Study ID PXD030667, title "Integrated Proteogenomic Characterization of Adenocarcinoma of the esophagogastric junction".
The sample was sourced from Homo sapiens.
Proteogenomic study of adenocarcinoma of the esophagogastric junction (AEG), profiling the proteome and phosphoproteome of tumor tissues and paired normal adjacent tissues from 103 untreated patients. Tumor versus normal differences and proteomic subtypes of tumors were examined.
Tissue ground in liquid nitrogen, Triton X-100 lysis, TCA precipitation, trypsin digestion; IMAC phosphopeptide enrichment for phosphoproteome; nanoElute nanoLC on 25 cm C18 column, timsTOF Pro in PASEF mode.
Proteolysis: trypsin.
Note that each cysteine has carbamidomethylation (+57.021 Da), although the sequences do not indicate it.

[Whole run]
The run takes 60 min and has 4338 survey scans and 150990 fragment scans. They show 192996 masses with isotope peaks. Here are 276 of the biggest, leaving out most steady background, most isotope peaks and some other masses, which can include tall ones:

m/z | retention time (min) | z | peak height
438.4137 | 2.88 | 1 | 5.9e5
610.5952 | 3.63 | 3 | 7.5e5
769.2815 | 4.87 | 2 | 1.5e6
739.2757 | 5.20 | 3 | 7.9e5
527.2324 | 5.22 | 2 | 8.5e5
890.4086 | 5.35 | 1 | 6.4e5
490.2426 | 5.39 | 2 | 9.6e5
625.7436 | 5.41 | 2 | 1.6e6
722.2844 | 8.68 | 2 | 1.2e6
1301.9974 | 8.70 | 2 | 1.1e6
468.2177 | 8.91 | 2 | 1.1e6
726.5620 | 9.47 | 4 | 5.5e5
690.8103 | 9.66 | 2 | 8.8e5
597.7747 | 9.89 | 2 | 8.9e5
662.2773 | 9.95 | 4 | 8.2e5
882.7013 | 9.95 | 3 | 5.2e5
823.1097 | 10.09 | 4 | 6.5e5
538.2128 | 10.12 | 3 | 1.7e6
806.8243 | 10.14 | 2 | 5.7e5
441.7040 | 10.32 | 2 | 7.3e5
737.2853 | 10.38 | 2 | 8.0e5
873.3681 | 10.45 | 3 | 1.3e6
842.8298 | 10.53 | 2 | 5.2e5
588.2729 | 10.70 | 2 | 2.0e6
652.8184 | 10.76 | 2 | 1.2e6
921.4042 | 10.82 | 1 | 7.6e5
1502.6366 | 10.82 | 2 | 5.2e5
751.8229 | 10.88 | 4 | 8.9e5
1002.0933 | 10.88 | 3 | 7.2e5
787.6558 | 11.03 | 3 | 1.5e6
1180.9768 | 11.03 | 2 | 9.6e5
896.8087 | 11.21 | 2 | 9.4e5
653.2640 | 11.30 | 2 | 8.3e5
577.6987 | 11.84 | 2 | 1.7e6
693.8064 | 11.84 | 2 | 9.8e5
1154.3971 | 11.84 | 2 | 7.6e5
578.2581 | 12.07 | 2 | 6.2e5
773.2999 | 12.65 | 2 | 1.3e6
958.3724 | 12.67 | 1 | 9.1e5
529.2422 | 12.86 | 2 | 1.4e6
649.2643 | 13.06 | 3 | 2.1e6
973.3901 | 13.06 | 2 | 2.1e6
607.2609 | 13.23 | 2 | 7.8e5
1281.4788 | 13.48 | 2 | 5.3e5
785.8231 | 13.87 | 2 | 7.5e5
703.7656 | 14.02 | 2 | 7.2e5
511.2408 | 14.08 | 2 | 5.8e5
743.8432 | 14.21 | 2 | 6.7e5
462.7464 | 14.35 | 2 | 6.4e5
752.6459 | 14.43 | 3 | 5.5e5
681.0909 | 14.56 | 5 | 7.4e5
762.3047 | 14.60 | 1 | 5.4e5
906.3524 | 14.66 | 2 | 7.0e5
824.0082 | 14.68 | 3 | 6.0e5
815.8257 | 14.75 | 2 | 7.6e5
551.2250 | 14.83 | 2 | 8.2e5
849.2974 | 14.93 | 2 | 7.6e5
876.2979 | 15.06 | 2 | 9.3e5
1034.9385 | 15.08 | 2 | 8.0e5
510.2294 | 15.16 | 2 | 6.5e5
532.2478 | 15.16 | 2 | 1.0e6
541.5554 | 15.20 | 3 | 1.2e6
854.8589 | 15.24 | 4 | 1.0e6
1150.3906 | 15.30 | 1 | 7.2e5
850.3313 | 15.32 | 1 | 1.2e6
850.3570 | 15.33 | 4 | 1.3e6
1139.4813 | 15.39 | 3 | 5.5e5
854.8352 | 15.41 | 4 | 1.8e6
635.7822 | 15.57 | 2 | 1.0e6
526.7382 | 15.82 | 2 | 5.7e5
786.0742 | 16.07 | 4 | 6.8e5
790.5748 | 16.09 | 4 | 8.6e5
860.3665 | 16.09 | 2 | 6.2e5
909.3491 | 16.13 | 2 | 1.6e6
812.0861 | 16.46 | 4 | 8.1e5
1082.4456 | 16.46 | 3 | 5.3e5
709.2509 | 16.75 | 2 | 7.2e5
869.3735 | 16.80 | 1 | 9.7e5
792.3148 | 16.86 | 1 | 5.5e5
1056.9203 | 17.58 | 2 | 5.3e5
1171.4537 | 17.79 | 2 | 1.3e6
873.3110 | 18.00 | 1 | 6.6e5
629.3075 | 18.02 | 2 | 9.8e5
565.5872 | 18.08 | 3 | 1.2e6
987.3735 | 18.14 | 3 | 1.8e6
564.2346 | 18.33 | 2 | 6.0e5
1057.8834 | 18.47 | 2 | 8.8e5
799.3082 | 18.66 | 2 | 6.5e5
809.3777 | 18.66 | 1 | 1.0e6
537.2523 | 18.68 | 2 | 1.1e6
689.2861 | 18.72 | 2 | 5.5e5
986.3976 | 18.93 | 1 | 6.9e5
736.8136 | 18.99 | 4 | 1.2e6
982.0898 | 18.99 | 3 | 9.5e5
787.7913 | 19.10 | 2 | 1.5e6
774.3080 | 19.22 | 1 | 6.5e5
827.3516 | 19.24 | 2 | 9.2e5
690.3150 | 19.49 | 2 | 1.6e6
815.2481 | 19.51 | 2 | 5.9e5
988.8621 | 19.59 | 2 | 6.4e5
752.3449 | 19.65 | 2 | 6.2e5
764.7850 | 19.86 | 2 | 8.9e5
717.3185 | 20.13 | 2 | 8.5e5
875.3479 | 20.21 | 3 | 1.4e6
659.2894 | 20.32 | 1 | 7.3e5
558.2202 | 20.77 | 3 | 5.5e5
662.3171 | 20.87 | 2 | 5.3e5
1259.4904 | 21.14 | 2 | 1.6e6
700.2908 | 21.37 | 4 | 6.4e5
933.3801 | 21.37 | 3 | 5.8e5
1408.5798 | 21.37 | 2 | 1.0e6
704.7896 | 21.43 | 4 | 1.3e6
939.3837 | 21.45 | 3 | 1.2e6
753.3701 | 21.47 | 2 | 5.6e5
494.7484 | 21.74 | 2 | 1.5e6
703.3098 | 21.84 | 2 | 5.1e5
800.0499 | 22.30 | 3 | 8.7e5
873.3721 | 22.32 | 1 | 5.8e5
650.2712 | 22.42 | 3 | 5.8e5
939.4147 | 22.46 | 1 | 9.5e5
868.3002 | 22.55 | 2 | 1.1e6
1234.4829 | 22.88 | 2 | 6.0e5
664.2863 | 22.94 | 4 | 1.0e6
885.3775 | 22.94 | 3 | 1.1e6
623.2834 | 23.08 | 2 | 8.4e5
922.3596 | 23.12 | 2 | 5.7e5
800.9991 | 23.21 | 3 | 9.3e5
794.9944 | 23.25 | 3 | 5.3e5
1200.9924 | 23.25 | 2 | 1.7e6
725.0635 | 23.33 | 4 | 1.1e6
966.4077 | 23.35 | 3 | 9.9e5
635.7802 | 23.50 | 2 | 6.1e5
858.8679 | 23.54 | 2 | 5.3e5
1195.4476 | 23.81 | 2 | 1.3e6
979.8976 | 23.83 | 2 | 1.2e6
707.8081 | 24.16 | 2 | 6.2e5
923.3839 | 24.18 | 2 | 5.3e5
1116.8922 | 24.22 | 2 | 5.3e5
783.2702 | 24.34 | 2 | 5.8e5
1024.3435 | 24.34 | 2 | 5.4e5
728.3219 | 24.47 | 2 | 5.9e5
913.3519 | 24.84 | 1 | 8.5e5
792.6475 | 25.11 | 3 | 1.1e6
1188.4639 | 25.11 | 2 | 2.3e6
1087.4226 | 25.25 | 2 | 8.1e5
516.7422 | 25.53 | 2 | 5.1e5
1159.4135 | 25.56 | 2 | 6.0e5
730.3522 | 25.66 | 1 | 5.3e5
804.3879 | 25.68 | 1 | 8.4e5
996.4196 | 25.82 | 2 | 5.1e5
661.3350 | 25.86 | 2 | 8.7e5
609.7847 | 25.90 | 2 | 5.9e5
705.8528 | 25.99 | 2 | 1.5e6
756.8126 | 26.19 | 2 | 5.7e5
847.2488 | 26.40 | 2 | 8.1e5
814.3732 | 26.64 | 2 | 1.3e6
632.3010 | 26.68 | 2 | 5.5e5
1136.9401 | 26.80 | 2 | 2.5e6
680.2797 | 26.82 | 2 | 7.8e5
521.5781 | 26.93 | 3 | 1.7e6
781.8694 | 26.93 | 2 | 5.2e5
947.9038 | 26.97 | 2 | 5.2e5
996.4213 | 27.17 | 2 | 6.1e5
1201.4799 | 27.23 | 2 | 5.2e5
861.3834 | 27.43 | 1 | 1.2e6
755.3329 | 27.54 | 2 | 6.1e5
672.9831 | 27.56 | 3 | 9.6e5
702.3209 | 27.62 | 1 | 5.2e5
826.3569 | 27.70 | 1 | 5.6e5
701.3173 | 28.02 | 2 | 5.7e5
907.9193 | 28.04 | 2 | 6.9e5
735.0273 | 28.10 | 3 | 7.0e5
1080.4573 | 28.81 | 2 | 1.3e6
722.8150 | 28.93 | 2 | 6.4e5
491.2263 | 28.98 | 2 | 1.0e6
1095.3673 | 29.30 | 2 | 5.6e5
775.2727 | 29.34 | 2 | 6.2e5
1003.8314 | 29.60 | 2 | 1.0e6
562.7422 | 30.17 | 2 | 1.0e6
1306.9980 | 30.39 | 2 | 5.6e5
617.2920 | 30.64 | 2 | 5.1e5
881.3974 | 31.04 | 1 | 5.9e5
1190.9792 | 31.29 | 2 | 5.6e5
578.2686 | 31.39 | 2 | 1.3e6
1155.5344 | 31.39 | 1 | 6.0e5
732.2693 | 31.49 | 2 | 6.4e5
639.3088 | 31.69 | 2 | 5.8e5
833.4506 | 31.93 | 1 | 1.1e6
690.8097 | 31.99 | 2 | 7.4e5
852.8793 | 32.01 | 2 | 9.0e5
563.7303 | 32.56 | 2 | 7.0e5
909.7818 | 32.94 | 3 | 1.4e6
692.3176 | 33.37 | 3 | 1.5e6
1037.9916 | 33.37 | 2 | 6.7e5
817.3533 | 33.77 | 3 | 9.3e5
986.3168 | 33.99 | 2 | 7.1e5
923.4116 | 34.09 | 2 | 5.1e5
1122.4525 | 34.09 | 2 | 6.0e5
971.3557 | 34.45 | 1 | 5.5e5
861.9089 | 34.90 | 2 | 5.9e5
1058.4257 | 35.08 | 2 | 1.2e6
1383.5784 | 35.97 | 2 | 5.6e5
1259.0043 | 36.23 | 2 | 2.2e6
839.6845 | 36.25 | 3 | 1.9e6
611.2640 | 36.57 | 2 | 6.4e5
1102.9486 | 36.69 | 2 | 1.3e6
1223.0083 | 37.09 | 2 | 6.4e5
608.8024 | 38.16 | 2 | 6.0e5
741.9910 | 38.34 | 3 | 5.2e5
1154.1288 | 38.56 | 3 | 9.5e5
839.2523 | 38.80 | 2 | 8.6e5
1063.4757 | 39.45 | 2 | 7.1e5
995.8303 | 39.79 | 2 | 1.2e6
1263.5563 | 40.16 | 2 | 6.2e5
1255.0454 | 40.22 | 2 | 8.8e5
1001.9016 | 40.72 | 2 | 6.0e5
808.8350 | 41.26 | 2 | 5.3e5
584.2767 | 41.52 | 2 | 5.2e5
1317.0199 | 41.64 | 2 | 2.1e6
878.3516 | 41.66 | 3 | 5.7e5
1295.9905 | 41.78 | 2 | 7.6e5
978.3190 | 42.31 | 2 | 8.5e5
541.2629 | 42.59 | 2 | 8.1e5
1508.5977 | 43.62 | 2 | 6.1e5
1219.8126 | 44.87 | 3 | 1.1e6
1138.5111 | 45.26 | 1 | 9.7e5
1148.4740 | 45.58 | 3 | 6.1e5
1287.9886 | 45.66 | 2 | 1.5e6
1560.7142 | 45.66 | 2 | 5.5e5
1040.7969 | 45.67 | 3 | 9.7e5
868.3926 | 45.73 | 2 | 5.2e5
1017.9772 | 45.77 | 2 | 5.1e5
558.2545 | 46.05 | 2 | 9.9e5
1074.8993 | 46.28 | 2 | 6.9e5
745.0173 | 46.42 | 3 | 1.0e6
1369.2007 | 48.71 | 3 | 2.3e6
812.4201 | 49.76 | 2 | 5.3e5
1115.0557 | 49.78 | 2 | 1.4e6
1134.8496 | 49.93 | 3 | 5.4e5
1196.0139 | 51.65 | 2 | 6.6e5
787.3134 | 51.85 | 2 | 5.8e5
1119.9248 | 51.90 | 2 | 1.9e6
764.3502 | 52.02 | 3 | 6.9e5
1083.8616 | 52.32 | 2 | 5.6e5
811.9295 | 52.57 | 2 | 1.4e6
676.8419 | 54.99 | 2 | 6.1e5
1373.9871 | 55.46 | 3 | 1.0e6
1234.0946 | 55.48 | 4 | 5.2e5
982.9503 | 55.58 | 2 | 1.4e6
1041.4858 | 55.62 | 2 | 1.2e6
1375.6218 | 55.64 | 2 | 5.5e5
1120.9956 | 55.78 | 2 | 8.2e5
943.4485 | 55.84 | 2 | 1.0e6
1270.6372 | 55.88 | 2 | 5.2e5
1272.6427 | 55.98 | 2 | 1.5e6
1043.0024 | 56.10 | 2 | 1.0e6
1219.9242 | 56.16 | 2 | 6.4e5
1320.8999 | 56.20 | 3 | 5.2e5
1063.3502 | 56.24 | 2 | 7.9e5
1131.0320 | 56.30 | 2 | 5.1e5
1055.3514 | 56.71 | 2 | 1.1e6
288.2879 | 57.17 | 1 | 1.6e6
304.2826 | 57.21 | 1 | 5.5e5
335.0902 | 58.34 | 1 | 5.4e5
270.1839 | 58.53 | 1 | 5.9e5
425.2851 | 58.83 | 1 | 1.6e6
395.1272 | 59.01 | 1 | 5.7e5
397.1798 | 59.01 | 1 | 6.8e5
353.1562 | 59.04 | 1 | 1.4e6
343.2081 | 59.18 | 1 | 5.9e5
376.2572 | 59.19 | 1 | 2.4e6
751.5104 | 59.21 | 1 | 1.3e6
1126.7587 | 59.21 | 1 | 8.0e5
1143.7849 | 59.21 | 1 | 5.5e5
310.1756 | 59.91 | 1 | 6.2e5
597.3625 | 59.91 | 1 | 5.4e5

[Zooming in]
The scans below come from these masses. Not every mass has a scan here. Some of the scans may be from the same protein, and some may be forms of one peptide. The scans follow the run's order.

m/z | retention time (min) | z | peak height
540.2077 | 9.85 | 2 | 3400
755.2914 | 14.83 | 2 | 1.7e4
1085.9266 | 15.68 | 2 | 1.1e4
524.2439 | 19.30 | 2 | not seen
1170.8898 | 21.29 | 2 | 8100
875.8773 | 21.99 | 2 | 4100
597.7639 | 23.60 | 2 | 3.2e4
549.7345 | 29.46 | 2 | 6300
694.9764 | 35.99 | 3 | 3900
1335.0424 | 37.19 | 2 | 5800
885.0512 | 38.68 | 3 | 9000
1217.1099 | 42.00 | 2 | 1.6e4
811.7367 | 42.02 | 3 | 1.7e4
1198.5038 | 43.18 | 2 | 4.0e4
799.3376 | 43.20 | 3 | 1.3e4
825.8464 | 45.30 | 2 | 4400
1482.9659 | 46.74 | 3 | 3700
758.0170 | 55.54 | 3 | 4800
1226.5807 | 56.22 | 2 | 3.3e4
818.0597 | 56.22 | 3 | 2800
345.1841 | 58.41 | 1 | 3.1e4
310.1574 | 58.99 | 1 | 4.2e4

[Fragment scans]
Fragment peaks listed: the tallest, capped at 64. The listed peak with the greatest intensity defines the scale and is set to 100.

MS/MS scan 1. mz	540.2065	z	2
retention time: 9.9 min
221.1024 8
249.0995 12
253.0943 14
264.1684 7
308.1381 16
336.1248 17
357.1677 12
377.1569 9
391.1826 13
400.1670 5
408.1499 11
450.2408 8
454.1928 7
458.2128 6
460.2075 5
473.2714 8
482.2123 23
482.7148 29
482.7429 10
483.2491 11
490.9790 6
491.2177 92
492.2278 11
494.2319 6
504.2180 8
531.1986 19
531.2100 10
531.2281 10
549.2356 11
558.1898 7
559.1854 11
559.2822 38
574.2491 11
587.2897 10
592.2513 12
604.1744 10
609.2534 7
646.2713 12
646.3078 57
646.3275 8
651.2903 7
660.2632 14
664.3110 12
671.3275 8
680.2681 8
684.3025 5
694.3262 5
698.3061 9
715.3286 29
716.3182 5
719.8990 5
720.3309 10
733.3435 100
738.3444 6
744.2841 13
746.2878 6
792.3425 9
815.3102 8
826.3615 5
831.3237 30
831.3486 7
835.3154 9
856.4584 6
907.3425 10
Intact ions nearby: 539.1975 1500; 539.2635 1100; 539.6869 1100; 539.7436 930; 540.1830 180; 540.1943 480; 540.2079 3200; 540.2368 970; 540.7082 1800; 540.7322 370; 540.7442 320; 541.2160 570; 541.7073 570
Assignment: [-17.0265]-QHSSVS[+79.9663]SER
How sure: 75%
Alternatives: [-17.0265]-QHSSVSS[+79.9663]ER 20%
The fragments leave the site open.
Source protein: Interferon regulatory factor 9 (IRF9, Q00978)
Peaks accounted for (best match): 221.10 a2 | 249.10 b2 | 308.14 a3 | 336.12 b3 | 460.21 y4-H3PO4 | 491.22 precursor-H3PO4++ | 504.22 b5-H2O | 531.21 precursor-H2O++ | 558.19 y4 | 559.28 y5-H3PO4 | 646.31 y6-H3PO4 | 733.34 y7-H3PO4 | 744.28 y6 | 831.32 y7

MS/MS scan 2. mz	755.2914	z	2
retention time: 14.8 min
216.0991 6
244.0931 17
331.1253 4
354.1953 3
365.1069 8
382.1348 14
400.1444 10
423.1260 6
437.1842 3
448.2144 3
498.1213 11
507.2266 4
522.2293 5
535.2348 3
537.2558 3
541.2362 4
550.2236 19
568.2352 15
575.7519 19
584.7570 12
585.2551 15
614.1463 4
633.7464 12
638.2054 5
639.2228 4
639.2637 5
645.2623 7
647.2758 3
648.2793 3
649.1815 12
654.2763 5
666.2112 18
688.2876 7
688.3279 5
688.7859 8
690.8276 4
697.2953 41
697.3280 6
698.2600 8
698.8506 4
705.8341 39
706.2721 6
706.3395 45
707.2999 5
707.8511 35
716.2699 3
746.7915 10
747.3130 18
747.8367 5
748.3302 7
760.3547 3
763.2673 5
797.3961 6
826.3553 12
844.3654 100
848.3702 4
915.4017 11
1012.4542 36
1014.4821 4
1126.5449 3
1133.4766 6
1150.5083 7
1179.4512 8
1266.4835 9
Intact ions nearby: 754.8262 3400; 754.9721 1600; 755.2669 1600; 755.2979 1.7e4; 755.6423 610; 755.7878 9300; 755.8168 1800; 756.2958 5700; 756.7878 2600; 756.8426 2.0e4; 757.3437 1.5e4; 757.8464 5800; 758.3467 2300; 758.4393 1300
Assignment: NESS[+79.9663]PAPPDSDADK
How sure: 99%
Source protein: Nonsense-mediated mRNA decay factor SMG8 (SMG8, Q8ND04)
Peaks accounted for: 216.10 a2 | 244.09 b2 | 331.13 b3 | 400.14 b4-H3PO4 | 423.13 internal SS[+79.9663]PA | 498.12 b4 | 535.23 y5 | 541.24 y11-H3PO4++ | 568.24 b6-H3PO4 | 584.76 y12-H3PO4++ | 585.26 y12-H3PO4++ 13C | 633.75 y12++ | 649.18 b6-NH3 | 666.21 b6 | 698.26 y13++ | 747.31 y7 | 763.27 b7 | 826.36 y8-H2O | 844.37 y8 | 915.40 y9 | 1012.45 y10 | 1179.45 y11 | 1266.48 y12

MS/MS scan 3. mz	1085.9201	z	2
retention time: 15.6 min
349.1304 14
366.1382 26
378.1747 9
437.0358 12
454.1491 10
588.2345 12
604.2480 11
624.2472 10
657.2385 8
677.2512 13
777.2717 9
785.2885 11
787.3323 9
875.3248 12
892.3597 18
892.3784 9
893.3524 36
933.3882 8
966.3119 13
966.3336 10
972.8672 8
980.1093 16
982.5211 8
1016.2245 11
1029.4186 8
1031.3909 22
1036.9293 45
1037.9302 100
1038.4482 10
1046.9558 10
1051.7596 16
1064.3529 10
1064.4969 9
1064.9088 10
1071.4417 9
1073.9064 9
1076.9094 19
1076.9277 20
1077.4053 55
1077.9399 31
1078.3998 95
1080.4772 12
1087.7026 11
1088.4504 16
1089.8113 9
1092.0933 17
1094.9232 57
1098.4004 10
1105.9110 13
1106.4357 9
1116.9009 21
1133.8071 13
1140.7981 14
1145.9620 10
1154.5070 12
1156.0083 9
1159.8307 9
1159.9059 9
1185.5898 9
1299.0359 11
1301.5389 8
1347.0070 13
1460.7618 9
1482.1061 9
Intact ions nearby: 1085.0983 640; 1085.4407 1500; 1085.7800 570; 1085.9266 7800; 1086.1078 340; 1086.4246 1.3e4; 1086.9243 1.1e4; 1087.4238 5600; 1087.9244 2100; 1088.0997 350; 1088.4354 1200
Assignment: unassigned

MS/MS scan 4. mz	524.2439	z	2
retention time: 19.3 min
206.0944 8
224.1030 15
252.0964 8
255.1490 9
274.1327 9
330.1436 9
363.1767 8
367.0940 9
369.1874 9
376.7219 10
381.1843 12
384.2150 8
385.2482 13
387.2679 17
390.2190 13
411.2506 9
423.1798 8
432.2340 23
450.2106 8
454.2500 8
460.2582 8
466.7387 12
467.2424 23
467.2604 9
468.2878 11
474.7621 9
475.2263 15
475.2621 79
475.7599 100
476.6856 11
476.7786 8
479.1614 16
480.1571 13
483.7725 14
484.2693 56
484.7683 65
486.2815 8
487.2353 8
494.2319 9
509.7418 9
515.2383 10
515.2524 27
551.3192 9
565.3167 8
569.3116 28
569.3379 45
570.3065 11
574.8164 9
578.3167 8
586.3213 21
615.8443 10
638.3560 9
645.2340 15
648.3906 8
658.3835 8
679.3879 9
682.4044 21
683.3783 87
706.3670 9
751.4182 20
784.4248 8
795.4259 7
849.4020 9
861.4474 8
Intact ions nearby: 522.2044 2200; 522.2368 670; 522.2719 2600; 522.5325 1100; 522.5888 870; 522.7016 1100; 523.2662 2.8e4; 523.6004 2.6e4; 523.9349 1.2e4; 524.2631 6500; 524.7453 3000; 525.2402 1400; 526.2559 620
Assignment: AT[+79.9663]EPPSPLR
How sure: 90%
Source protein: Inositol polyphosphate multikinase (IPMK, Q8NFU5)
Peaks accounted for: 381.18 b4-H3PO4 | 385.25 y3 | 475.26 precursor-H3PO4++ | 479.16 b4 | 515.24 precursor-H2O++ | 551.32 y5-H2O | 569.34 y5 | 645.23 b6-H2O | 648.39 y6-H2O | 795.43 y7

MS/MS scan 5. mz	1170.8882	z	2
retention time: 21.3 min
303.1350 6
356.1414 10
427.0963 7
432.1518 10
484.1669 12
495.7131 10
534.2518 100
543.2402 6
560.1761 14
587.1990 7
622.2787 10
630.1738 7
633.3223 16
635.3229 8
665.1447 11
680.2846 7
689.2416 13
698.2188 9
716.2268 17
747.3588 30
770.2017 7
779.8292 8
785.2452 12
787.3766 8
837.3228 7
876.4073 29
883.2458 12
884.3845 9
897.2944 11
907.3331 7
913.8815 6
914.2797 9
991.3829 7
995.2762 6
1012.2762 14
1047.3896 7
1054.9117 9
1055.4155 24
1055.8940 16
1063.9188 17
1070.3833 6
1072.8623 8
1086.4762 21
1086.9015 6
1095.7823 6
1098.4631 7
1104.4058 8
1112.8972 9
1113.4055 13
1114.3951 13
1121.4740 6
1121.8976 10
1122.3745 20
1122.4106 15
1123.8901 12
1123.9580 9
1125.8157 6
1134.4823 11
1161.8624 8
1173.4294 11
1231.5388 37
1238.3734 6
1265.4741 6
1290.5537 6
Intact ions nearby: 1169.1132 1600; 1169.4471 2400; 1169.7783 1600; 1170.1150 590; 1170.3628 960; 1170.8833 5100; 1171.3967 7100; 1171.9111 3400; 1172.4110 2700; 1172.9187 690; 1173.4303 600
Assignment: DDAEESS[+79.9663]S[+79.9663]EPEEENVGNDTK
How sure: 35%
Alternatives: DDAEES[+79.9663]SS[+79.9663]EPEEENVGNDTK 35%; DDAEES[+79.9663]S[+79.9663]SEPEEENVGNDTK 25%
The fragments leave the site open.
Source protein: Nucleolar GTP-binding protein 2 (GNL2, Q13823)
Peaks accounted for (best match): 356.14 internal EPE | 534.25 y5 | 560.18 b5 | 633.32 y6 | 716.23 b7-H3PO4 | 747.36 y7 | 876.41 y8 | 883.25 b8-H3PO4 | 1012.28 b9-H3PO4 | 1113.41 y19++ | 1121.90 precursor-H3PO4++ | 1134.48 y10 | 1231.54 y11 | 1238.37 b11-H3PO4

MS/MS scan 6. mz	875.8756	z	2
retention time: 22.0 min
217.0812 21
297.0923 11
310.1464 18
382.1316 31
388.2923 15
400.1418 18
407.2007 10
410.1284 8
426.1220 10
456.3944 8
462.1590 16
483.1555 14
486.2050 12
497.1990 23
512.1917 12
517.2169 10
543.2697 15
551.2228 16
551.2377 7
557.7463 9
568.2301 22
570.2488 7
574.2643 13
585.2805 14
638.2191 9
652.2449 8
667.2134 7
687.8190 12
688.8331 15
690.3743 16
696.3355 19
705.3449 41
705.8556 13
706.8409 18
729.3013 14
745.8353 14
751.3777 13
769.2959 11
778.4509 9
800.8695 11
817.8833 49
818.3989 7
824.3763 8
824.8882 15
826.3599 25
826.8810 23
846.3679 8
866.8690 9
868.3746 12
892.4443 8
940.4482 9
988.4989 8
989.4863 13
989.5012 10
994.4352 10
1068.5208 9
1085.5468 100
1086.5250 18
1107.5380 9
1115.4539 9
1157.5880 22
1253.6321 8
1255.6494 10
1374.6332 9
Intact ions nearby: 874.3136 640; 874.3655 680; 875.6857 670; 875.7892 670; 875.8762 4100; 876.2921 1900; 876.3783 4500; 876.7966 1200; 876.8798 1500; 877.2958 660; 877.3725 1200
Relative to scan 2, this peptide measures about 241.17 Da heavier. Moved by the same mass: that scan's y7 to 988.50 (y9 here), y8 to 1085.55 (y10 here), y10 to 1253.63 (y12 here).
Assignment: NESS[+79.9663]PAPPDSDADKLK
How sure: 85%
Alternatives: NES[+79.9663]SPAPPDSDADKLK 5%
The fragments leave the site open.
Source protein: Nonsense-mediated mRNA decay factor SMG8 (SMG8, Q8ND04)
Peaks accounted for (best match): 388.29 y3 | 400.14 b4-H3PO4 | 497.20 b5-H3PO4 | 543.27 y10++ | 568.23 b6-H3PO4 | 705.34 y14-H3PO4++ | 745.84 y14-NH3++ | 826.88 precursor-H3PO4++ | 866.87 precursor-H2O++ | 988.50 y9 | 989.50 y9 13C | 1068.52 y10-NH3 | 1085.55 y10 | 1253.63 y12

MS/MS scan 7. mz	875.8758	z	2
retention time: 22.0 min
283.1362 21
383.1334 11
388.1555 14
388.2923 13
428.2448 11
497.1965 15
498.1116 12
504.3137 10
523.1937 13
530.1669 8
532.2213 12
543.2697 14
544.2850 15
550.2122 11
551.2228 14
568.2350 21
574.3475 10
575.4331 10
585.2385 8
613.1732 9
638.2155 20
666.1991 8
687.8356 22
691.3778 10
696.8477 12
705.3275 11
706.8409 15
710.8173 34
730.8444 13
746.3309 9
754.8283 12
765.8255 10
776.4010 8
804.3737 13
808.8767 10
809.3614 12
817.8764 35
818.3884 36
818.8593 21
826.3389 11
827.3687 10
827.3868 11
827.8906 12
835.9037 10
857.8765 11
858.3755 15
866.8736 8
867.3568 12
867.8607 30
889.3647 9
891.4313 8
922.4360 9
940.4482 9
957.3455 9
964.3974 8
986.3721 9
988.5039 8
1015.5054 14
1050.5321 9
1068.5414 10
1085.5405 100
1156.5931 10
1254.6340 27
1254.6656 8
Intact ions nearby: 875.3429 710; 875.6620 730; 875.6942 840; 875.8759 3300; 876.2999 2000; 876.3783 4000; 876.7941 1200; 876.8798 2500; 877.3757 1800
The same precursor as scan 6 and at about the same time. The peaks in common include that scan's y3, y9, y10 and y10++.
Assignment: NESS[+79.9663]PAPPDSDADKLK
How sure: 90%
Alternatives: NES[+79.9663]SPAPPDSDADKLK 5%
The fragments leave the site open.
Source protein: Nonsense-mediated mRNA decay factor SMG8 (SMG8, Q8ND04)
Peaks accounted for (best match): 388.29 y3 | 428.24 internal ADKL | 497.20 b5-H3PO4 | 498.11 b4 | 543.27 y10++ | 568.24 b6-H3PO4 | 574.35 y5 | 638.22 a6 | 666.20 b6 | 710.82 y13++ | 776.40 y7 | 818.86 y15++ | 866.87 precursor-H2O++ | 867.36 precursor-NH3++ | 891.43 y8 | 957.35 b9-H2O | 964.40 b10-H3PO4 | 988.50 y9 | 1068.54 y10-NH3 | 1085.54 y10 | 1156.59 y11

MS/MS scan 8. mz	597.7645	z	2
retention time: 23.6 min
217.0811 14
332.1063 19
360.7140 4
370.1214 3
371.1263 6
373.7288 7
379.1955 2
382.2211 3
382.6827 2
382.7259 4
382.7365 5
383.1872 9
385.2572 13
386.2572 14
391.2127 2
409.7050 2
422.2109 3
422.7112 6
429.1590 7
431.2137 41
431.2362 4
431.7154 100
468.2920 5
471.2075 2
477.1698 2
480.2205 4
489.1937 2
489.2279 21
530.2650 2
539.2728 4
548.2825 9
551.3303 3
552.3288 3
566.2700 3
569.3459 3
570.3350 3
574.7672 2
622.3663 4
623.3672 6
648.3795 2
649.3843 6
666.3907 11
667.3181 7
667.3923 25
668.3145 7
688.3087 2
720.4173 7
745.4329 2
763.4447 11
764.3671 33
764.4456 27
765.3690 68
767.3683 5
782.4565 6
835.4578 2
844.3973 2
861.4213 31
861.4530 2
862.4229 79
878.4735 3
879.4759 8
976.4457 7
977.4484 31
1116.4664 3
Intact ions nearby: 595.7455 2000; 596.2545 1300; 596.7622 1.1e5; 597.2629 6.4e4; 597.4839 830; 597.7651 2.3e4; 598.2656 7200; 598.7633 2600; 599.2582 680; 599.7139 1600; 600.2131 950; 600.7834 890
Assignment: M[+15.9949]AT[+79.9663]EPPSPLR
How sure: 65%
Source protein: Inositol polyphosphate multikinase (IPMK, Q8NFU5), if the peptide is right
Peaks accounted for: 385.26 y3 | 480.22 y8-NH3++ | 551.33 y5-H2O | 569.35 y5 | 648.38 y6-H2O | 666.39 y6 | 878.47 y8-H3PO4 | 976.45 y8

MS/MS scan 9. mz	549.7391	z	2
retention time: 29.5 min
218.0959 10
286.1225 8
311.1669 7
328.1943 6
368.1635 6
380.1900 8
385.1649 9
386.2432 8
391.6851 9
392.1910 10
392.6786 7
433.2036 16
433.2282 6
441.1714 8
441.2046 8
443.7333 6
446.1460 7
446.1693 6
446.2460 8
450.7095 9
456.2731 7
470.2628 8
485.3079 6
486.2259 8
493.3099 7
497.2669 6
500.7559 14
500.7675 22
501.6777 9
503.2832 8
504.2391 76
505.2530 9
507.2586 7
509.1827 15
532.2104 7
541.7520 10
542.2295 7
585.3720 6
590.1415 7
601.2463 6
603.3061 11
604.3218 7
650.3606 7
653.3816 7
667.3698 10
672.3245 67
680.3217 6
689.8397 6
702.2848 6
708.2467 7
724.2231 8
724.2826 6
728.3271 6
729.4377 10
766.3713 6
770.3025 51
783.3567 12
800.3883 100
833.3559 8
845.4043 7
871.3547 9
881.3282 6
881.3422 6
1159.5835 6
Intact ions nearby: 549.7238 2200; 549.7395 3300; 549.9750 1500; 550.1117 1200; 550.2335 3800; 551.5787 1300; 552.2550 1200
Assignment: SLQS[+79.9663]VAEER
How sure: 99%
Source protein: Large ribosomal subunit protein eL15 (RPL15, P61313)
Peaks accounted for: 311.17 b3-H2O | 433.20 y3 | 441.17 y7-NH3++ | 486.23 y4-H2O | 497.27 b5-H3PO4 | 500.76 precursor-H3PO4++ | 504.24 y4 | 603.31 y5 | 672.32 y6-H3PO4 | 770.30 y6 | 800.39 y7-H3PO4 | 881.34 y7-NH3

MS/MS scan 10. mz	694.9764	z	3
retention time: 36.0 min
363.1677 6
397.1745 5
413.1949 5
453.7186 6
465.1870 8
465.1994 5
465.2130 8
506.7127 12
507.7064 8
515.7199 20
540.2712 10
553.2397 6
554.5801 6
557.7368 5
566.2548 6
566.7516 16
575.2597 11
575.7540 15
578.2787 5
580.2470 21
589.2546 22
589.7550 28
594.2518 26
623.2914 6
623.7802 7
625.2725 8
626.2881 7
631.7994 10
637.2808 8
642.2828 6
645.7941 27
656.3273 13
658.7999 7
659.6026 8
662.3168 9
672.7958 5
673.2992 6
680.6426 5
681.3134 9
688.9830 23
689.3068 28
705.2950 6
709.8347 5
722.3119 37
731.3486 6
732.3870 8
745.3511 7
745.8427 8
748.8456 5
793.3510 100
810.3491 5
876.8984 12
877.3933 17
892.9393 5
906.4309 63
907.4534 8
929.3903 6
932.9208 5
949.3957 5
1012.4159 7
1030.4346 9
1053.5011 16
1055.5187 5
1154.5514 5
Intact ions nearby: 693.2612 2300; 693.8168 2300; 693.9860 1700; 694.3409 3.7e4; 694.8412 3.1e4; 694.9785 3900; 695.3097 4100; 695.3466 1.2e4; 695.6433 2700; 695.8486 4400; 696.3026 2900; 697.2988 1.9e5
Assignment: RKTS[+79.9663]DFNTFLAQEGCTK
How sure: 70%
Alternatives: RKT[+79.9663]SDFNTFLAQEGCTK 30%
The fragments leave the site open.
Source protein: Cysteine and histidine-rich domain-containing protein 1 (CHORDC1, Q9UHD1)
Peaks accounted for (best match): 363.17 internal FNT | 397.17 y7++ | 453.72 y8++ | 465.20 b7++ | 465.21 y4 | 506.71 b8-H2O++ | 515.72 b8++ | 540.27 b9-H3PO4++ | 553.24 b4 | 580.25 b9-H2O++ | 589.25 b9++ | 589.76 b9++ 13C | 594.25 y5 | 626.29 y11-NH3++ | 637.28 b10-NH3++ | 645.79 b10++ | 662.32 precursor-H3PO4+++ | 672.80 b11-NH3++ | 673.30 b11-NH3++ 13C | 681.31 b11++ | 688.98 precursor-H2O+++ | 689.31 precursor-NH3+++ | 705.30 y6-NH3 | 722.31 y6 | 745.35 b12++ | 793.35 y7 | 906.43 y8 | 929.39 b7 | 1012.42 b8-H2O | 1030.43 b8 | 1053.50 y9 | 1154.55 y10

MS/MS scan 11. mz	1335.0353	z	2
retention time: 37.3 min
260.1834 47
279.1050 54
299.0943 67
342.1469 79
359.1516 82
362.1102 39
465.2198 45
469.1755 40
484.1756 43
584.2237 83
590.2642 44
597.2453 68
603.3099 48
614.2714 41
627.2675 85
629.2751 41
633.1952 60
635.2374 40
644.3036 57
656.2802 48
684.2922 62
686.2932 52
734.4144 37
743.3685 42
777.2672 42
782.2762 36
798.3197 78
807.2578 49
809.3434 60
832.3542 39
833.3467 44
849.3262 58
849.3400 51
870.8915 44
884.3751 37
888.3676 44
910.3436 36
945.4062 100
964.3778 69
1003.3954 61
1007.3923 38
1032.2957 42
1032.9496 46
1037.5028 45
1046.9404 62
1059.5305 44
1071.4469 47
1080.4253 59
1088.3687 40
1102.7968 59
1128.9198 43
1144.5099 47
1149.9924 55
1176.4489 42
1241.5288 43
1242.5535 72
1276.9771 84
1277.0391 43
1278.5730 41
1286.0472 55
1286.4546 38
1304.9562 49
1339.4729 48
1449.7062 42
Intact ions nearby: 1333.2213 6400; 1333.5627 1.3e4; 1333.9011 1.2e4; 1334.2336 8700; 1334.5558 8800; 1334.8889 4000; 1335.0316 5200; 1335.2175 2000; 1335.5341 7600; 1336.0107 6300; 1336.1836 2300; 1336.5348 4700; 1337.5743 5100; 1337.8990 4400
Assignment: [+42.0106]-ASSASSS[+79.9663]PAGTEDSAPAQGGFGSDYSR
How sure: 20%
Alternatives: [+42.0106]-ASSAS[+79.9663]SSPAGTEDSAPAQGGFGSDYSR 15%; [+42.0106]-ASSASSSPAGTEDS[+79.9663]APAQGGFGSDYSR 10%; [+42.0106]-ASSASS[+79.9663]SPAGTEDSAPAQGGFGSDYSR 5%
The fragments leave the site open.
Source protein: Isoform 3 of Ankyrin-3 (ANK3, Q12955-5), if the peptide is right
Peaks accounted for (best match): 359.15 b4 | 627.27 y5 | 684.29 y6 | 888.37 y8 | 945.41 y9 | 1144.51 y11 | 1241.53 y12 | 1286.05 precursor-H3PO4++ | 1339.47 b14-H2O

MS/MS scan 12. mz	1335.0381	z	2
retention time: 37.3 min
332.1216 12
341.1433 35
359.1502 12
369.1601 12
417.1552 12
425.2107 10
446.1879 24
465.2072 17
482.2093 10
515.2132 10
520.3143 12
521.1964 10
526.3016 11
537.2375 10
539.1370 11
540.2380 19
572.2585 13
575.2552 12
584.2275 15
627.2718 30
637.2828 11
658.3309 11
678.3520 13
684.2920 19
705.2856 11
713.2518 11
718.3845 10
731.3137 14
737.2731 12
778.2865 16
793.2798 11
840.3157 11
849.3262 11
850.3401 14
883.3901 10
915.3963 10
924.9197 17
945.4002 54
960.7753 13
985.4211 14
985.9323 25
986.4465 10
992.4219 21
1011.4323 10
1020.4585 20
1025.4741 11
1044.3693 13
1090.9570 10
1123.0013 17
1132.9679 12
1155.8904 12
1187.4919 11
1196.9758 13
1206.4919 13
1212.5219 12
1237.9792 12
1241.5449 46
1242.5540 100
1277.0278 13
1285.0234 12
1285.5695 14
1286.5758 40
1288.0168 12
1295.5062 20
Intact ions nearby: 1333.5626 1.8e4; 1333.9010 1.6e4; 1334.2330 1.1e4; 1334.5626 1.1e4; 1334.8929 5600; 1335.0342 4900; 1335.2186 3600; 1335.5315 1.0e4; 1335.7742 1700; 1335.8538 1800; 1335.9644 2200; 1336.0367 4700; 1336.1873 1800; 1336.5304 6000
Assignment: [+42.0106]-ASSASSS[+79.9663]PAGTEDSAPAQGGFGSDYSR
How sure: 55%
Alternatives: [+42.0106]-ASSASS[+79.9663]SPAGTEDSAPAQGGFGSDYSR 20%; [+42.0106]-ASSASSSPAGTEDS[+79.9663]APAQGGFGSDYSR 5%
The fragments leave the site open.
Source protein: Isoform 3 of Ankyrin-3 (ANK3, Q12955-5)
Peaks accounted for (best match): 341.14 b4-H2O | 359.15 b4 | 425.21 y3 | 446.19 b5 | 515.21 b6-H2O | 540.24 y4 | 627.27 y5 | 684.29 y6 | 945.40 y9 | 985.42 y20++ | 1241.54 y12

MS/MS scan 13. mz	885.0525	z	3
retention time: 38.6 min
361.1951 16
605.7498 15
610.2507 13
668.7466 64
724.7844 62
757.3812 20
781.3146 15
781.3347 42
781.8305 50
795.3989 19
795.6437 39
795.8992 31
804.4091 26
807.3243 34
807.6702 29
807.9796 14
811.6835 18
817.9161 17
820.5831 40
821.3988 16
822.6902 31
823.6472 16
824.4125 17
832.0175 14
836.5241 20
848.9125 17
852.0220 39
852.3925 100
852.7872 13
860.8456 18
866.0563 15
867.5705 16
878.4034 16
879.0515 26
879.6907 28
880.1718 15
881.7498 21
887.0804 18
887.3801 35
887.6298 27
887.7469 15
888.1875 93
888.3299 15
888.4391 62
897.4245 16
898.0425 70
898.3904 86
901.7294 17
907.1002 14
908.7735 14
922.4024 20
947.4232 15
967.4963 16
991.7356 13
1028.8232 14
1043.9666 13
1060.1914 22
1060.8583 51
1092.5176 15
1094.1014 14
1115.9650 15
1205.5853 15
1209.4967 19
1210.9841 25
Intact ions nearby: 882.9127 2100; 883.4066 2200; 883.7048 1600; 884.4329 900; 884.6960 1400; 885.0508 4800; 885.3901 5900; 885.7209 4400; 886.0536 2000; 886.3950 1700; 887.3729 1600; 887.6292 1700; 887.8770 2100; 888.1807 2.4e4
Assignment: T[+79.9663]RSVEDDEEGHLICQSGDVLSAR
How sure: 45%
Alternatives: TRS[+79.9663]VEDDEEGHLICQSGDVLSAR 10%
The fragments leave the site open.
Source protein: Dual specificity protein kinase CLK1 (CLK1, P49759), if the peptide is right
Peaks accounted for (best match): 724.78 b12++ | 781.33 b13++ | 781.83 b13++ 13C | 804.41 y8 | 821.40 y15++ | 852.39 precursor-H3PO4+++ | 879.05 precursor-H2O+++ | 1092.52 y10 | 1205.59 y11

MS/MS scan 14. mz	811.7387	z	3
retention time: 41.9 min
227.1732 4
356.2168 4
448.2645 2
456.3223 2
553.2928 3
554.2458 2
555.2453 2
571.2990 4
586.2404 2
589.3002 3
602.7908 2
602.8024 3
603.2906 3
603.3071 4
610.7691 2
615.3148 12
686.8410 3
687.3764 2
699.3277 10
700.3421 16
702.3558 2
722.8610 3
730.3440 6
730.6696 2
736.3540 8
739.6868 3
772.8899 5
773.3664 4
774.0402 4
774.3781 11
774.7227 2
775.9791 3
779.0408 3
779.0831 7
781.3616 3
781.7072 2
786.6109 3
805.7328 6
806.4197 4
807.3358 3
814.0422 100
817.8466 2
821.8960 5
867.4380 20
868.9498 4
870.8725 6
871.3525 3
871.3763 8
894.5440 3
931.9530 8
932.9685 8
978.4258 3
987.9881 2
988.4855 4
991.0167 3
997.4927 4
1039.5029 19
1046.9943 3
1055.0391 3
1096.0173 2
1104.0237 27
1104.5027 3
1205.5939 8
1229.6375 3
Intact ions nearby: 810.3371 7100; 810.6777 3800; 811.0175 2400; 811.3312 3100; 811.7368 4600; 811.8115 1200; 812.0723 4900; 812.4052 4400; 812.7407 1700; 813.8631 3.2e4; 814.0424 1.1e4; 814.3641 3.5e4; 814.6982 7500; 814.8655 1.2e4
Assignment: LLESQEPAHAQPAS[+79.9663]PQNVLPVK
How sure: 90%
Source protein: Ubiquitin-protein ligase E3B (UBE3B, Q7Z3V4)
Peaks accounted for: 227.17 b2 | 356.22 b3 | 456.32 y4 | 553.29 b5-H2O | 571.30 b5 | 602.80 b11++ | 603.31 b11++ 13C | 615.31 y11++ | 686.84 b13++ | 700.34 b6 | 736.35 y20+++ | 774.38 y14-H2O++ | 779.08 precursor-H3PO4+++ | 805.73 precursor-H2O+++ | 867.44 y16++ | 894.54 y8 | 931.95 y17++ | 988.49 b9-NH3 | 1039.50 y19++ | 1055.04 y20-H3PO4++ | 1104.02 y20++ | 1229.64 y11

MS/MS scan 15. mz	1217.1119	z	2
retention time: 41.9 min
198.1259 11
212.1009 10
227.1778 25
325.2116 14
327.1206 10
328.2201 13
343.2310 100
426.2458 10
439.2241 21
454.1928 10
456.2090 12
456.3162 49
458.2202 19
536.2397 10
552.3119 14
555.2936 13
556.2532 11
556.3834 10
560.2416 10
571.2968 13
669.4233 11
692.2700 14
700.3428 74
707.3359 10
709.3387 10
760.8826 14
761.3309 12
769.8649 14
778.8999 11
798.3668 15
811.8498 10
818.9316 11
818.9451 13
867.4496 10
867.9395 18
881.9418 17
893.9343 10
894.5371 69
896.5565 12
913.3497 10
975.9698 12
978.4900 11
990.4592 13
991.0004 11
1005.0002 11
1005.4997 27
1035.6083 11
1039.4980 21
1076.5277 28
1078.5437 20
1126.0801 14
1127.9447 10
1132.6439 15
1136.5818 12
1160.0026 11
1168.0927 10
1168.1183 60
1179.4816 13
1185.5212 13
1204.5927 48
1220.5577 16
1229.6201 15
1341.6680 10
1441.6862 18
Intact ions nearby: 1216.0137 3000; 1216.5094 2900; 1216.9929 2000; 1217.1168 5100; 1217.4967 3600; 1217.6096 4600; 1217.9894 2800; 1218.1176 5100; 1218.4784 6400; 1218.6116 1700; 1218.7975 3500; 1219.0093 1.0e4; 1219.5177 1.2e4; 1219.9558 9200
The same neutral mass as scan 14, at another charge and at about the same time. Recurring here: scan 14's b2, b5, b6, y4, y8, y11, y16++ and y19++.
Assignment: LLESQEPAHAQPAS[+79.9663]PQNVLPVK
How sure: 90%
Source protein: Ubiquitin-protein ligase E3B (UBE3B, Q7Z3V4)
Peaks accounted for: 227.18 b2 | 328.22 a3 | 343.23 y3 | 439.22 internal PQNV | 456.32 y4 | 458.22 internal LESQ | 552.31 internal PQNVL | 571.30 b5 | 669.42 y6 | 700.34 b6 | 761.33 b14-H2O++ | 769.86 b15-H3PO4++ | 867.45 y16++ | 894.54 y8 | 1005.50 b9 | 1039.50 y19++ | 1076.53 b10 | 1168.12 precursor-H3PO4++ | 1204.59 b11 | 1229.62 y11 | 1441.69 b14-H3PO4

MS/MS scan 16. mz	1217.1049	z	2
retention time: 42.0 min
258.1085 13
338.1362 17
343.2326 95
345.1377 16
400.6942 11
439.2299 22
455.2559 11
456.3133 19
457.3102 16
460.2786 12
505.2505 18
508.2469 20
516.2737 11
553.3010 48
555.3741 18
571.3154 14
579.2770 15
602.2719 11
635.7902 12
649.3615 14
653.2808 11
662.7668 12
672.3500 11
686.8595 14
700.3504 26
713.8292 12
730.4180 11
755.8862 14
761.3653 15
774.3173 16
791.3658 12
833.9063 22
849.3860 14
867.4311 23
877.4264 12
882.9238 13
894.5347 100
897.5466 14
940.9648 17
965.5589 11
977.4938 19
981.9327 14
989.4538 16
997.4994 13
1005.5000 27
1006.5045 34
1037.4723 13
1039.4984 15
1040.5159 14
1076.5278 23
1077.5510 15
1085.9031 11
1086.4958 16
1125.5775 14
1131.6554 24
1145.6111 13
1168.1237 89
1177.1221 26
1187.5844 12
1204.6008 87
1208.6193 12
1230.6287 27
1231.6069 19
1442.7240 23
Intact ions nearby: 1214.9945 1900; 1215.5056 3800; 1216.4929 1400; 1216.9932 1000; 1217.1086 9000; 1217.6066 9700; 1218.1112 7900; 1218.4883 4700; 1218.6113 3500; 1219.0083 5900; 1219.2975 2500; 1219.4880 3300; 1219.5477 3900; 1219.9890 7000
The same neutral mass as scan 14, in a different charge state and at about the same time. Shared peaks include scan 14's b6, y4, y8, y16++ and y19++.
Assignment: LLESQEPAHAQPAS[+79.9663]PQNVLPVK
How sure: 99%
Source protein: Ubiquitin-protein ligase E3B (UBE3B, Q7Z3V4)
Peaks accounted for: 258.11 internal QE | 343.23 y3 | 345.14 internal ESQ | 439.23 internal PQNV | 455.26 internal QNVL | 456.31 y4 | 505.25 internal PAHAQ | 553.30 b5-H2O | 571.32 b5 | 649.36 internal PQNVLP | 672.35 a6 | 686.86 b13++ | 700.35 b6 | 833.91 b16-H3PO4++ | 867.43 y16++ | 894.53 y8 | 989.45 b18++ | 1005.50 b9 | 1037.47 b19-NH3++ | 1039.50 y19++ | 1076.53 b10 | 1131.66 y11-H3PO4 | 1168.12 precursor-H3PO4++ | 1187.58 b11-NH3 | 1204.60 b11 | 1208.62 precursor-NH3++

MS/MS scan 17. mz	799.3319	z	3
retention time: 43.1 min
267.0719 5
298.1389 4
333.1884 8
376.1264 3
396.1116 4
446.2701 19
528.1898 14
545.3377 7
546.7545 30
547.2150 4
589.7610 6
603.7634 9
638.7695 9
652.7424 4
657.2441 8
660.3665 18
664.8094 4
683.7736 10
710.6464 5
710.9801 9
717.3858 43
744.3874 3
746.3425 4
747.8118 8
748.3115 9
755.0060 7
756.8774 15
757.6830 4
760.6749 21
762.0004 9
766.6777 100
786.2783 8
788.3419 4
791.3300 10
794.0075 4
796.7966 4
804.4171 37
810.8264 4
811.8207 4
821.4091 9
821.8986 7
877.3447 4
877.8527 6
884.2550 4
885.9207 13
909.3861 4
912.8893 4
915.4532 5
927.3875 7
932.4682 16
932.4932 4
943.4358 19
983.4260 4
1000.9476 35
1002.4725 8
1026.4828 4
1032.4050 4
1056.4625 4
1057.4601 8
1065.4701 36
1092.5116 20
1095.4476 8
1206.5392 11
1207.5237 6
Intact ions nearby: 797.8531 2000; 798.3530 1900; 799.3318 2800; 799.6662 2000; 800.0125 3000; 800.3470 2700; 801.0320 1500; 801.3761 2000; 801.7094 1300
Assignment: S[+79.9663]VEDDEEGHLICQSGDVLSAR
How sure: 99%
Source protein: Dual specificity protein kinase CLK1 (CLK1, P49759)
Peaks accounted for: 267.07 b2 | 298.14 b3-H3PO4 | 333.19 y3 | 376.13 internal CQS | 396.11 b3 | 446.27 y4 | 528.19 b5-H3PO4 | 545.34 y5 | 546.75 y10++ | 547.22 b10-H3PO4++ | 603.76 b11-H3PO4++ | 657.24 b6-H3PO4 | 660.37 y6 | 683.77 b12-H3PO4++ | 710.65 y19+++ | 710.98 y19+++ 13C | 717.39 y7 | 747.81 b13-H3PO4++ | 748.31 b13-H3PO4++ 13C | 756.88 y14++ | 766.68 precursor-H3PO4+++ | 786.28 b7-H3PO4 | 791.33 b14-H3PO4++ | 796.80 b13++ | 804.42 y8 | 821.41 y15++ | 877.34 b16-H3PO4++ | 877.85 b16-H3PO4++ 13C | 884.26 b7 | 885.92 y16++ | 915.45 y9-NH3 | 932.47 y9 | 943.44 y17++ | 983.43 b18-H3PO4++ | 1000.95 y18++ | 1032.41 b18++ | 1056.46 y19-H2O++ | 1065.47 y19++ | 1092.51 y10 | 1206.54 b11-H3PO4

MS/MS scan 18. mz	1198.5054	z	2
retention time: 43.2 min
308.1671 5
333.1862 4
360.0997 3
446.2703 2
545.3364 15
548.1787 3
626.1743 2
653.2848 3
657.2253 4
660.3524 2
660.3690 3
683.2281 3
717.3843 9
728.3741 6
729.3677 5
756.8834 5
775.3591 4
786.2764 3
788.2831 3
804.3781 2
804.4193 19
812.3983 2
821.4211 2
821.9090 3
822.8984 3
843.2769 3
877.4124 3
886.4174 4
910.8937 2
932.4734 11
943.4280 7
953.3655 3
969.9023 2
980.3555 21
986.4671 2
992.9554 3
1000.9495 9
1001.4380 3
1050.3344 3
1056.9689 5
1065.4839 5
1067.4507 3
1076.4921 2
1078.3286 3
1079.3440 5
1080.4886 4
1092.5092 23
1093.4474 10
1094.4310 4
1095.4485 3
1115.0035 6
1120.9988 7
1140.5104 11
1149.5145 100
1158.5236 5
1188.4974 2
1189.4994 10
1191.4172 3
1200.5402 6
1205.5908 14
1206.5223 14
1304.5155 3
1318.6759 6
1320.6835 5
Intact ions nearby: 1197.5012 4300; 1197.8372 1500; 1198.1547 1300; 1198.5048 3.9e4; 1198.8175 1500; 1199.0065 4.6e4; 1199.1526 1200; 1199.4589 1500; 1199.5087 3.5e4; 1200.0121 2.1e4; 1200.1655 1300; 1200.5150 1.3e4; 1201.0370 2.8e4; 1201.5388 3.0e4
Same neutral mass as scan 17, at another charge and at about the same time. Shared peaks include scan 17's y7, y8, y9, y10, y14++, y17++, y18++ and y19++.
Assignment: S[+79.9663]VEDDEEGHLICQSGDVLSAR
How sure: 99%
Source protein: Dual specificity protein kinase CLK1 (CLK1, P49759)
Peaks accounted for: 333.19 y3 | 360.10 internal EDD | 446.27 y4 | 545.34 y5 | 626.17 b5 | 657.23 b6-H3PO4 | 660.37 y6 | 717.38 y7 | 728.37 y13++ | 756.88 y14++ | 786.28 b7-H3PO4 | 788.28 b13-NH3++ | 804.42 y8 | 812.40 y15-H2O++ | 877.41 y16-NH3++ | 932.47 y9 | 943.43 y17++ | 980.36 b9-H3PO4 | 1000.95 y18++ | 1050.33 a9 | 1056.97 y19-NH3++ | 1065.48 y19++ | 1078.33 b9 | 1092.51 y10 | 1093.45 b10-H3PO4 | 1115.00 y20++ | 1149.51 precursor-H3PO4++ | 1189.50 precursor-H2O++ | 1191.42 b10 | 1205.59 y11 | 1206.52 b11-H3PO4 | 1304.52 b11 | 1318.68 y12

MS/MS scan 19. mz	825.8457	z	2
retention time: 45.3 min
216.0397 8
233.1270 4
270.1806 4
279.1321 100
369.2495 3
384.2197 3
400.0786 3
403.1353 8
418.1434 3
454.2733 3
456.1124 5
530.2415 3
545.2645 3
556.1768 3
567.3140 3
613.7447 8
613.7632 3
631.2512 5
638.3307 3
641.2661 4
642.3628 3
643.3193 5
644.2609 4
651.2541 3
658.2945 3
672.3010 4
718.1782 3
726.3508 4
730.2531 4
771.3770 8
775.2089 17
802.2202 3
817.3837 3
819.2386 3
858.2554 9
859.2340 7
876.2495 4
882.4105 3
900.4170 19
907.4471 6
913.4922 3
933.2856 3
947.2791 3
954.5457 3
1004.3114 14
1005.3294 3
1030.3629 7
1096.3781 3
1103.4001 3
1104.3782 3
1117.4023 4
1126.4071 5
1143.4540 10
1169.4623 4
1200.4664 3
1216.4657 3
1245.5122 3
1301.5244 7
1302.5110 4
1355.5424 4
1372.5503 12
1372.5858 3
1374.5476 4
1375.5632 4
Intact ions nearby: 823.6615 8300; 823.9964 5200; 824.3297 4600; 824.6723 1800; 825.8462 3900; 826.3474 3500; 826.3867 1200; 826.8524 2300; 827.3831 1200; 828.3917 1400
Assignment: IGVVGGCQEY[+79.9663]TGAPY
How sure: 98%
Source protein: ATP-dependent (S)-NAD(P)H-hydrate dehydratase (NAXD, Q8IW45)
Peaks accounted for: 216.04 imm. Y(ph) | 270.18 b3 | 279.13 y2 | 369.25 b4 | 403.14 internal GGCQ | 643.32 b7 | 771.38 b8 | 882.41 b9-H2O | 900.42 b9 | 1126.41 b10-NH3 | 1143.45 b10 | 1301.52 b12 | 1355.54 b13-NH3 | 1372.55 b13

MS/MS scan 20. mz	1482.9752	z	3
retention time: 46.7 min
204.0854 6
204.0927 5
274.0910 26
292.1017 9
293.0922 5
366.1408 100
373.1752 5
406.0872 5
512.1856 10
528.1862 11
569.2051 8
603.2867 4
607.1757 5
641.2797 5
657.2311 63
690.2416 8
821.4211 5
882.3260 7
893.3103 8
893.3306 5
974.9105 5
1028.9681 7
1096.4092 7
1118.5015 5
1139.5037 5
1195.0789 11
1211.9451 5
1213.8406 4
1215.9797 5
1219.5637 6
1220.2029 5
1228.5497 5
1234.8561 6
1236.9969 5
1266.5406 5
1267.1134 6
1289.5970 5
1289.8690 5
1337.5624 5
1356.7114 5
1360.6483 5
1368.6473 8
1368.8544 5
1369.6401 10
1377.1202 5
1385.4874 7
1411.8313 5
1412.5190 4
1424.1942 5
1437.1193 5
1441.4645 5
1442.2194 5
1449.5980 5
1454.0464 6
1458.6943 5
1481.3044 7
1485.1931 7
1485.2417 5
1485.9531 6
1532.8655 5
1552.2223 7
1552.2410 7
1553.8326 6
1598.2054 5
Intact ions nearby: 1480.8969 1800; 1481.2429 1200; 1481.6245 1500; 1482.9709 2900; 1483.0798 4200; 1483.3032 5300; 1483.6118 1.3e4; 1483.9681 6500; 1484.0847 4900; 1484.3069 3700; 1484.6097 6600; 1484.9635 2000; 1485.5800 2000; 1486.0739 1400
Assignment: no peptide assigned

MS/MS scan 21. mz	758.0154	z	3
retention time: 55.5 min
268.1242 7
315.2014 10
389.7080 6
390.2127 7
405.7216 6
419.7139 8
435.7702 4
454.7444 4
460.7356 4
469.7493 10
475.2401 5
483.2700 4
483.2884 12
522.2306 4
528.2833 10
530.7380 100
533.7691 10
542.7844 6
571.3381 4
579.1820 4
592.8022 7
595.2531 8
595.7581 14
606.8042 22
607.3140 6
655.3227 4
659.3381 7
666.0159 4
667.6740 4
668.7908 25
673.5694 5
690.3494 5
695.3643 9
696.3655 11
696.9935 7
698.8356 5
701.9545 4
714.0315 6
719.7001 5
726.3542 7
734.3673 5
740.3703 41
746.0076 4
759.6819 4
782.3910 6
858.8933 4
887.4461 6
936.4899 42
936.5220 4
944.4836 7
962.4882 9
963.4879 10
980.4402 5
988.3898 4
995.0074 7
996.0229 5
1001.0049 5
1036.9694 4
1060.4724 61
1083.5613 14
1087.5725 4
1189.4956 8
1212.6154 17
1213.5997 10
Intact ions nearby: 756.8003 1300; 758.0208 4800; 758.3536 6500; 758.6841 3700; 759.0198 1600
Assignment: LDHINFPVFEPST[+79.9663]PDPAPAK
How sure: 85%
Alternatives: LDHINFPVFEPS[+79.9663]TPDPAPAK 5%
The fragments leave the site open.
Source protein: Nonsense-mediated mRNA decay factor SMG8 (SMG8, Q8ND04)
Peaks accounted for (best match): 315.20 y3 | 389.71 y8-H3PO4++ | 483.29 y5 | 522.23 y10-NH3++ | 530.74 y10++ | 533.77 b9-NH3++ | 595.25 y11++ | 606.80 b10++ | 655.32 b11++ | 668.79 y12++ | 695.36 y7 | 698.84 b12++ | 740.37 b6 | 936.49 b8 | 962.49 y10-H3PO4 | 963.49 y10-H3PO4 13C | 1060.47 y10 | 1083.56 b9 | 1189.50 y11 | 1212.62 b10

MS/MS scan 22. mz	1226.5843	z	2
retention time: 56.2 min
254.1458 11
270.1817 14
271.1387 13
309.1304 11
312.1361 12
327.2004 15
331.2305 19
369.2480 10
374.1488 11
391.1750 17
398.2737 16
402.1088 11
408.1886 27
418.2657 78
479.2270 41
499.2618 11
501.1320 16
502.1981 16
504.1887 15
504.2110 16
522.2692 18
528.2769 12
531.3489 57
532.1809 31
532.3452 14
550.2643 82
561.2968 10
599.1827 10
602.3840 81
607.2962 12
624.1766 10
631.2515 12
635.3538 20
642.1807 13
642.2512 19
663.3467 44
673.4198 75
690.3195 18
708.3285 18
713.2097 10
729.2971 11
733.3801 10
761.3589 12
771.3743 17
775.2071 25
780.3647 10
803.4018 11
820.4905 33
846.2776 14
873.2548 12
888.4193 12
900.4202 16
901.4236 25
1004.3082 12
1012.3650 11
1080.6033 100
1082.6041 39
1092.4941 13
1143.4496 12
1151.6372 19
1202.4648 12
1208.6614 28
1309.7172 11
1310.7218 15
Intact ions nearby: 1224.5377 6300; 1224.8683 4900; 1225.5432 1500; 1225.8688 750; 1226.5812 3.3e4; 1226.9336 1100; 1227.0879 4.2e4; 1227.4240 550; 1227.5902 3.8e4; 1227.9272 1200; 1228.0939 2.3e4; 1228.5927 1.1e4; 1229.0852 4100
Against scan 19, the neutral mass is about 801.48 Da heavier. The peaks in common include scan 19's b3, b4, b8, b9 and b10. Shifted by that mass: that scan's y2 to 1080.60 (y10 here).
Assignment: IGVVGGCQEY[+79.9663]TGAPYFAAISALK
How sure: 95%
Source protein: ATP-dependent (S)-NAD(P)H-hydrate dehydratase (NAXD, Q8IW45)
Peaks accounted for: 270.18 b3 | 331.23 y3 | 369.25 b4 | 374.15 internal VGGC | 408.19 internal PYF | 418.27 y4 | 479.23 internal APYF | 501.13 internal QEY[+79.9663] | 531.35 y5 | 550.26 internal PYFAA | 602.38 y6 | 663.35 internal PYFAAI | 673.42 y7 | 771.37 b8 | 820.49 y8 | 900.42 b9 | 1080.60 y10 | 1143.45 b10 | 1151.64 y11 | 1208.66 y12 | 1309.72 y13 | 1310.72 y13 13C

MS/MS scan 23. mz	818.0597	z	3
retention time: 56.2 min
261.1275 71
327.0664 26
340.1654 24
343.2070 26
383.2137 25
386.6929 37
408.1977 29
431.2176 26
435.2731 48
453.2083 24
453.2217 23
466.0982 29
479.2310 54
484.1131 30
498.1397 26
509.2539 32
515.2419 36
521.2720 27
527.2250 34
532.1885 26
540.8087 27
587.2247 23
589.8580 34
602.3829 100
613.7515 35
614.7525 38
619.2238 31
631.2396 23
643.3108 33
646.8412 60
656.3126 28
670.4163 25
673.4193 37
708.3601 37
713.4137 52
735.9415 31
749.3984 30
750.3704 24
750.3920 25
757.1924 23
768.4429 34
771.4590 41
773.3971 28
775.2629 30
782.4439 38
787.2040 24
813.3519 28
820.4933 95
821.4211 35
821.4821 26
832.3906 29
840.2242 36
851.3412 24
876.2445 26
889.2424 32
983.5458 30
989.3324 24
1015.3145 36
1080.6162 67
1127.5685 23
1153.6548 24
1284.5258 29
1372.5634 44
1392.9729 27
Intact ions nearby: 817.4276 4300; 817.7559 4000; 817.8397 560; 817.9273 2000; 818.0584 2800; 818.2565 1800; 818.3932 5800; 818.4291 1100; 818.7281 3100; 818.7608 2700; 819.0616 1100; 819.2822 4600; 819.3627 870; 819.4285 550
The same neutral mass as scan 22, at another charge and at about the same time. Shared peaks include scan 22's y6, y7, y8 and y10.
Assignment: IGVVGGCQEY[+79.9663]TGAPYFAAISALK
How sure: 60%
Alternatives: IGVVGGCQEYT[+79.9663]GAPYFAAISALK 25%
The fragments leave the site open.
Source protein: ATP-dependent (S)-NAD(P)H-hydrate dehydratase (NAXD, Q8IW45)
Peaks accounted for (best match): 453.21 internal YFAA | 479.23 internal APYF | 540.81 y10++ | 602.38 y6 | 643.31 b7 | 646.84 y13-NH3++ | 673.42 y7 | 820.49 y8 | 832.39 y15-H2O++ | 983.55 y9 | 1080.62 y10 | 1372.56 b13

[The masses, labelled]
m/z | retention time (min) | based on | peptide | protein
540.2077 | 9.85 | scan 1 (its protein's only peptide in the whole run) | [-17.0265]-QHSSVS[+79.9663]SER (site uncertain) | IRF9 (rests on one peptide)
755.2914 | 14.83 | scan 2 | NESS[+79.9663]PAPPDSDADK | SMG8
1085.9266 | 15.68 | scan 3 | unknown | -
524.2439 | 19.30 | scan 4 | AT[+79.9663]EPPSPLR | IPMK
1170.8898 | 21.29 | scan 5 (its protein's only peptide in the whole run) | DDAEESS[+79.9663]S[+79.9663]EPEEENVGNDTK (site uncertain) | GNL2 (rests on one peptide)
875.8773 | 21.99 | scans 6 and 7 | NESS[+79.9663]PAPPDSDADKLK (site uncertain) | SMG8
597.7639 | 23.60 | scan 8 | M[+15.9949]AT[+79.9663]EPPSPLR (uncertain) | IPMK, if the peptide is right
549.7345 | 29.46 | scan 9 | SLQS[+79.9663]VAEER | RPL15
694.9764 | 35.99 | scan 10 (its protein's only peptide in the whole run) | RKTS[+79.9663]DFNTFLAQEGCTK (site uncertain) | CHORDC1 (rests on one peptide)
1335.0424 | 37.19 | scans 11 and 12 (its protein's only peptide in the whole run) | [+42.0106]-ASSASSS[+79.9663]PAGTEDSAPAQGGFGSDYSR (site uncertain) | ANK3 (rests on one peptide)
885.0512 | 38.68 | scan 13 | T[+79.9663]RSVEDDEEGHLICQSGDVLSAR (only a guess) | CLK1, if the peptide is right
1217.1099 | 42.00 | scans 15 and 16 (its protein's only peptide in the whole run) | LLESQEPAHAQPAS[+79.9663]PQNVLPVK | UBE3B (rests on one peptide)
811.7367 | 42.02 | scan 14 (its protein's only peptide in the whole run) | LLESQEPAHAQPAS[+79.9663]PQNVLPVK | UBE3B (rests on one peptide)
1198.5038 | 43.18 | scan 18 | S[+79.9663]VEDDEEGHLICQSGDVLSAR | CLK1
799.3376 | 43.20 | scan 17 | S[+79.9663]VEDDEEGHLICQSGDVLSAR | CLK1
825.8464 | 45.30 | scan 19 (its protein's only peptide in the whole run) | IGVVGGCQEY[+79.9663]TGAPY | NAXD (rests on one peptide)
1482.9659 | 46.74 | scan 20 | unknown | -
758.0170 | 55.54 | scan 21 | LDHINFPVFEPST[+79.9663]PDPAPAK (site uncertain) | SMG8
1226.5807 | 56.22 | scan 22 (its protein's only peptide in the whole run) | IGVVGGCQEY[+79.9663]TGAPYFAAISALK | NAXD (rests on one peptide)
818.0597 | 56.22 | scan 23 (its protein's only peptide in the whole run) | IGVVGGCQEY[+79.9663]TGAPYFAAISALK (site uncertain) | NAXD (rests on one peptide)
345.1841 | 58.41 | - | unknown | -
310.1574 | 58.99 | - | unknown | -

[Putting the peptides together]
- Scans 2, 6, 7 and 21: 3 peptides of Nonsense-mediated mRNA decay factor SMG8 (SMG8, Q8ND04). These scans cover residues 645-680 of its 991 residues.
- Scans 19, 22 and 23: 2 peptides of ATP-dependent (S)-NAD(P)H-hydrate dehydratase (NAXD, Q8IW45). These scans cover residues 76-98 of its 347 residues.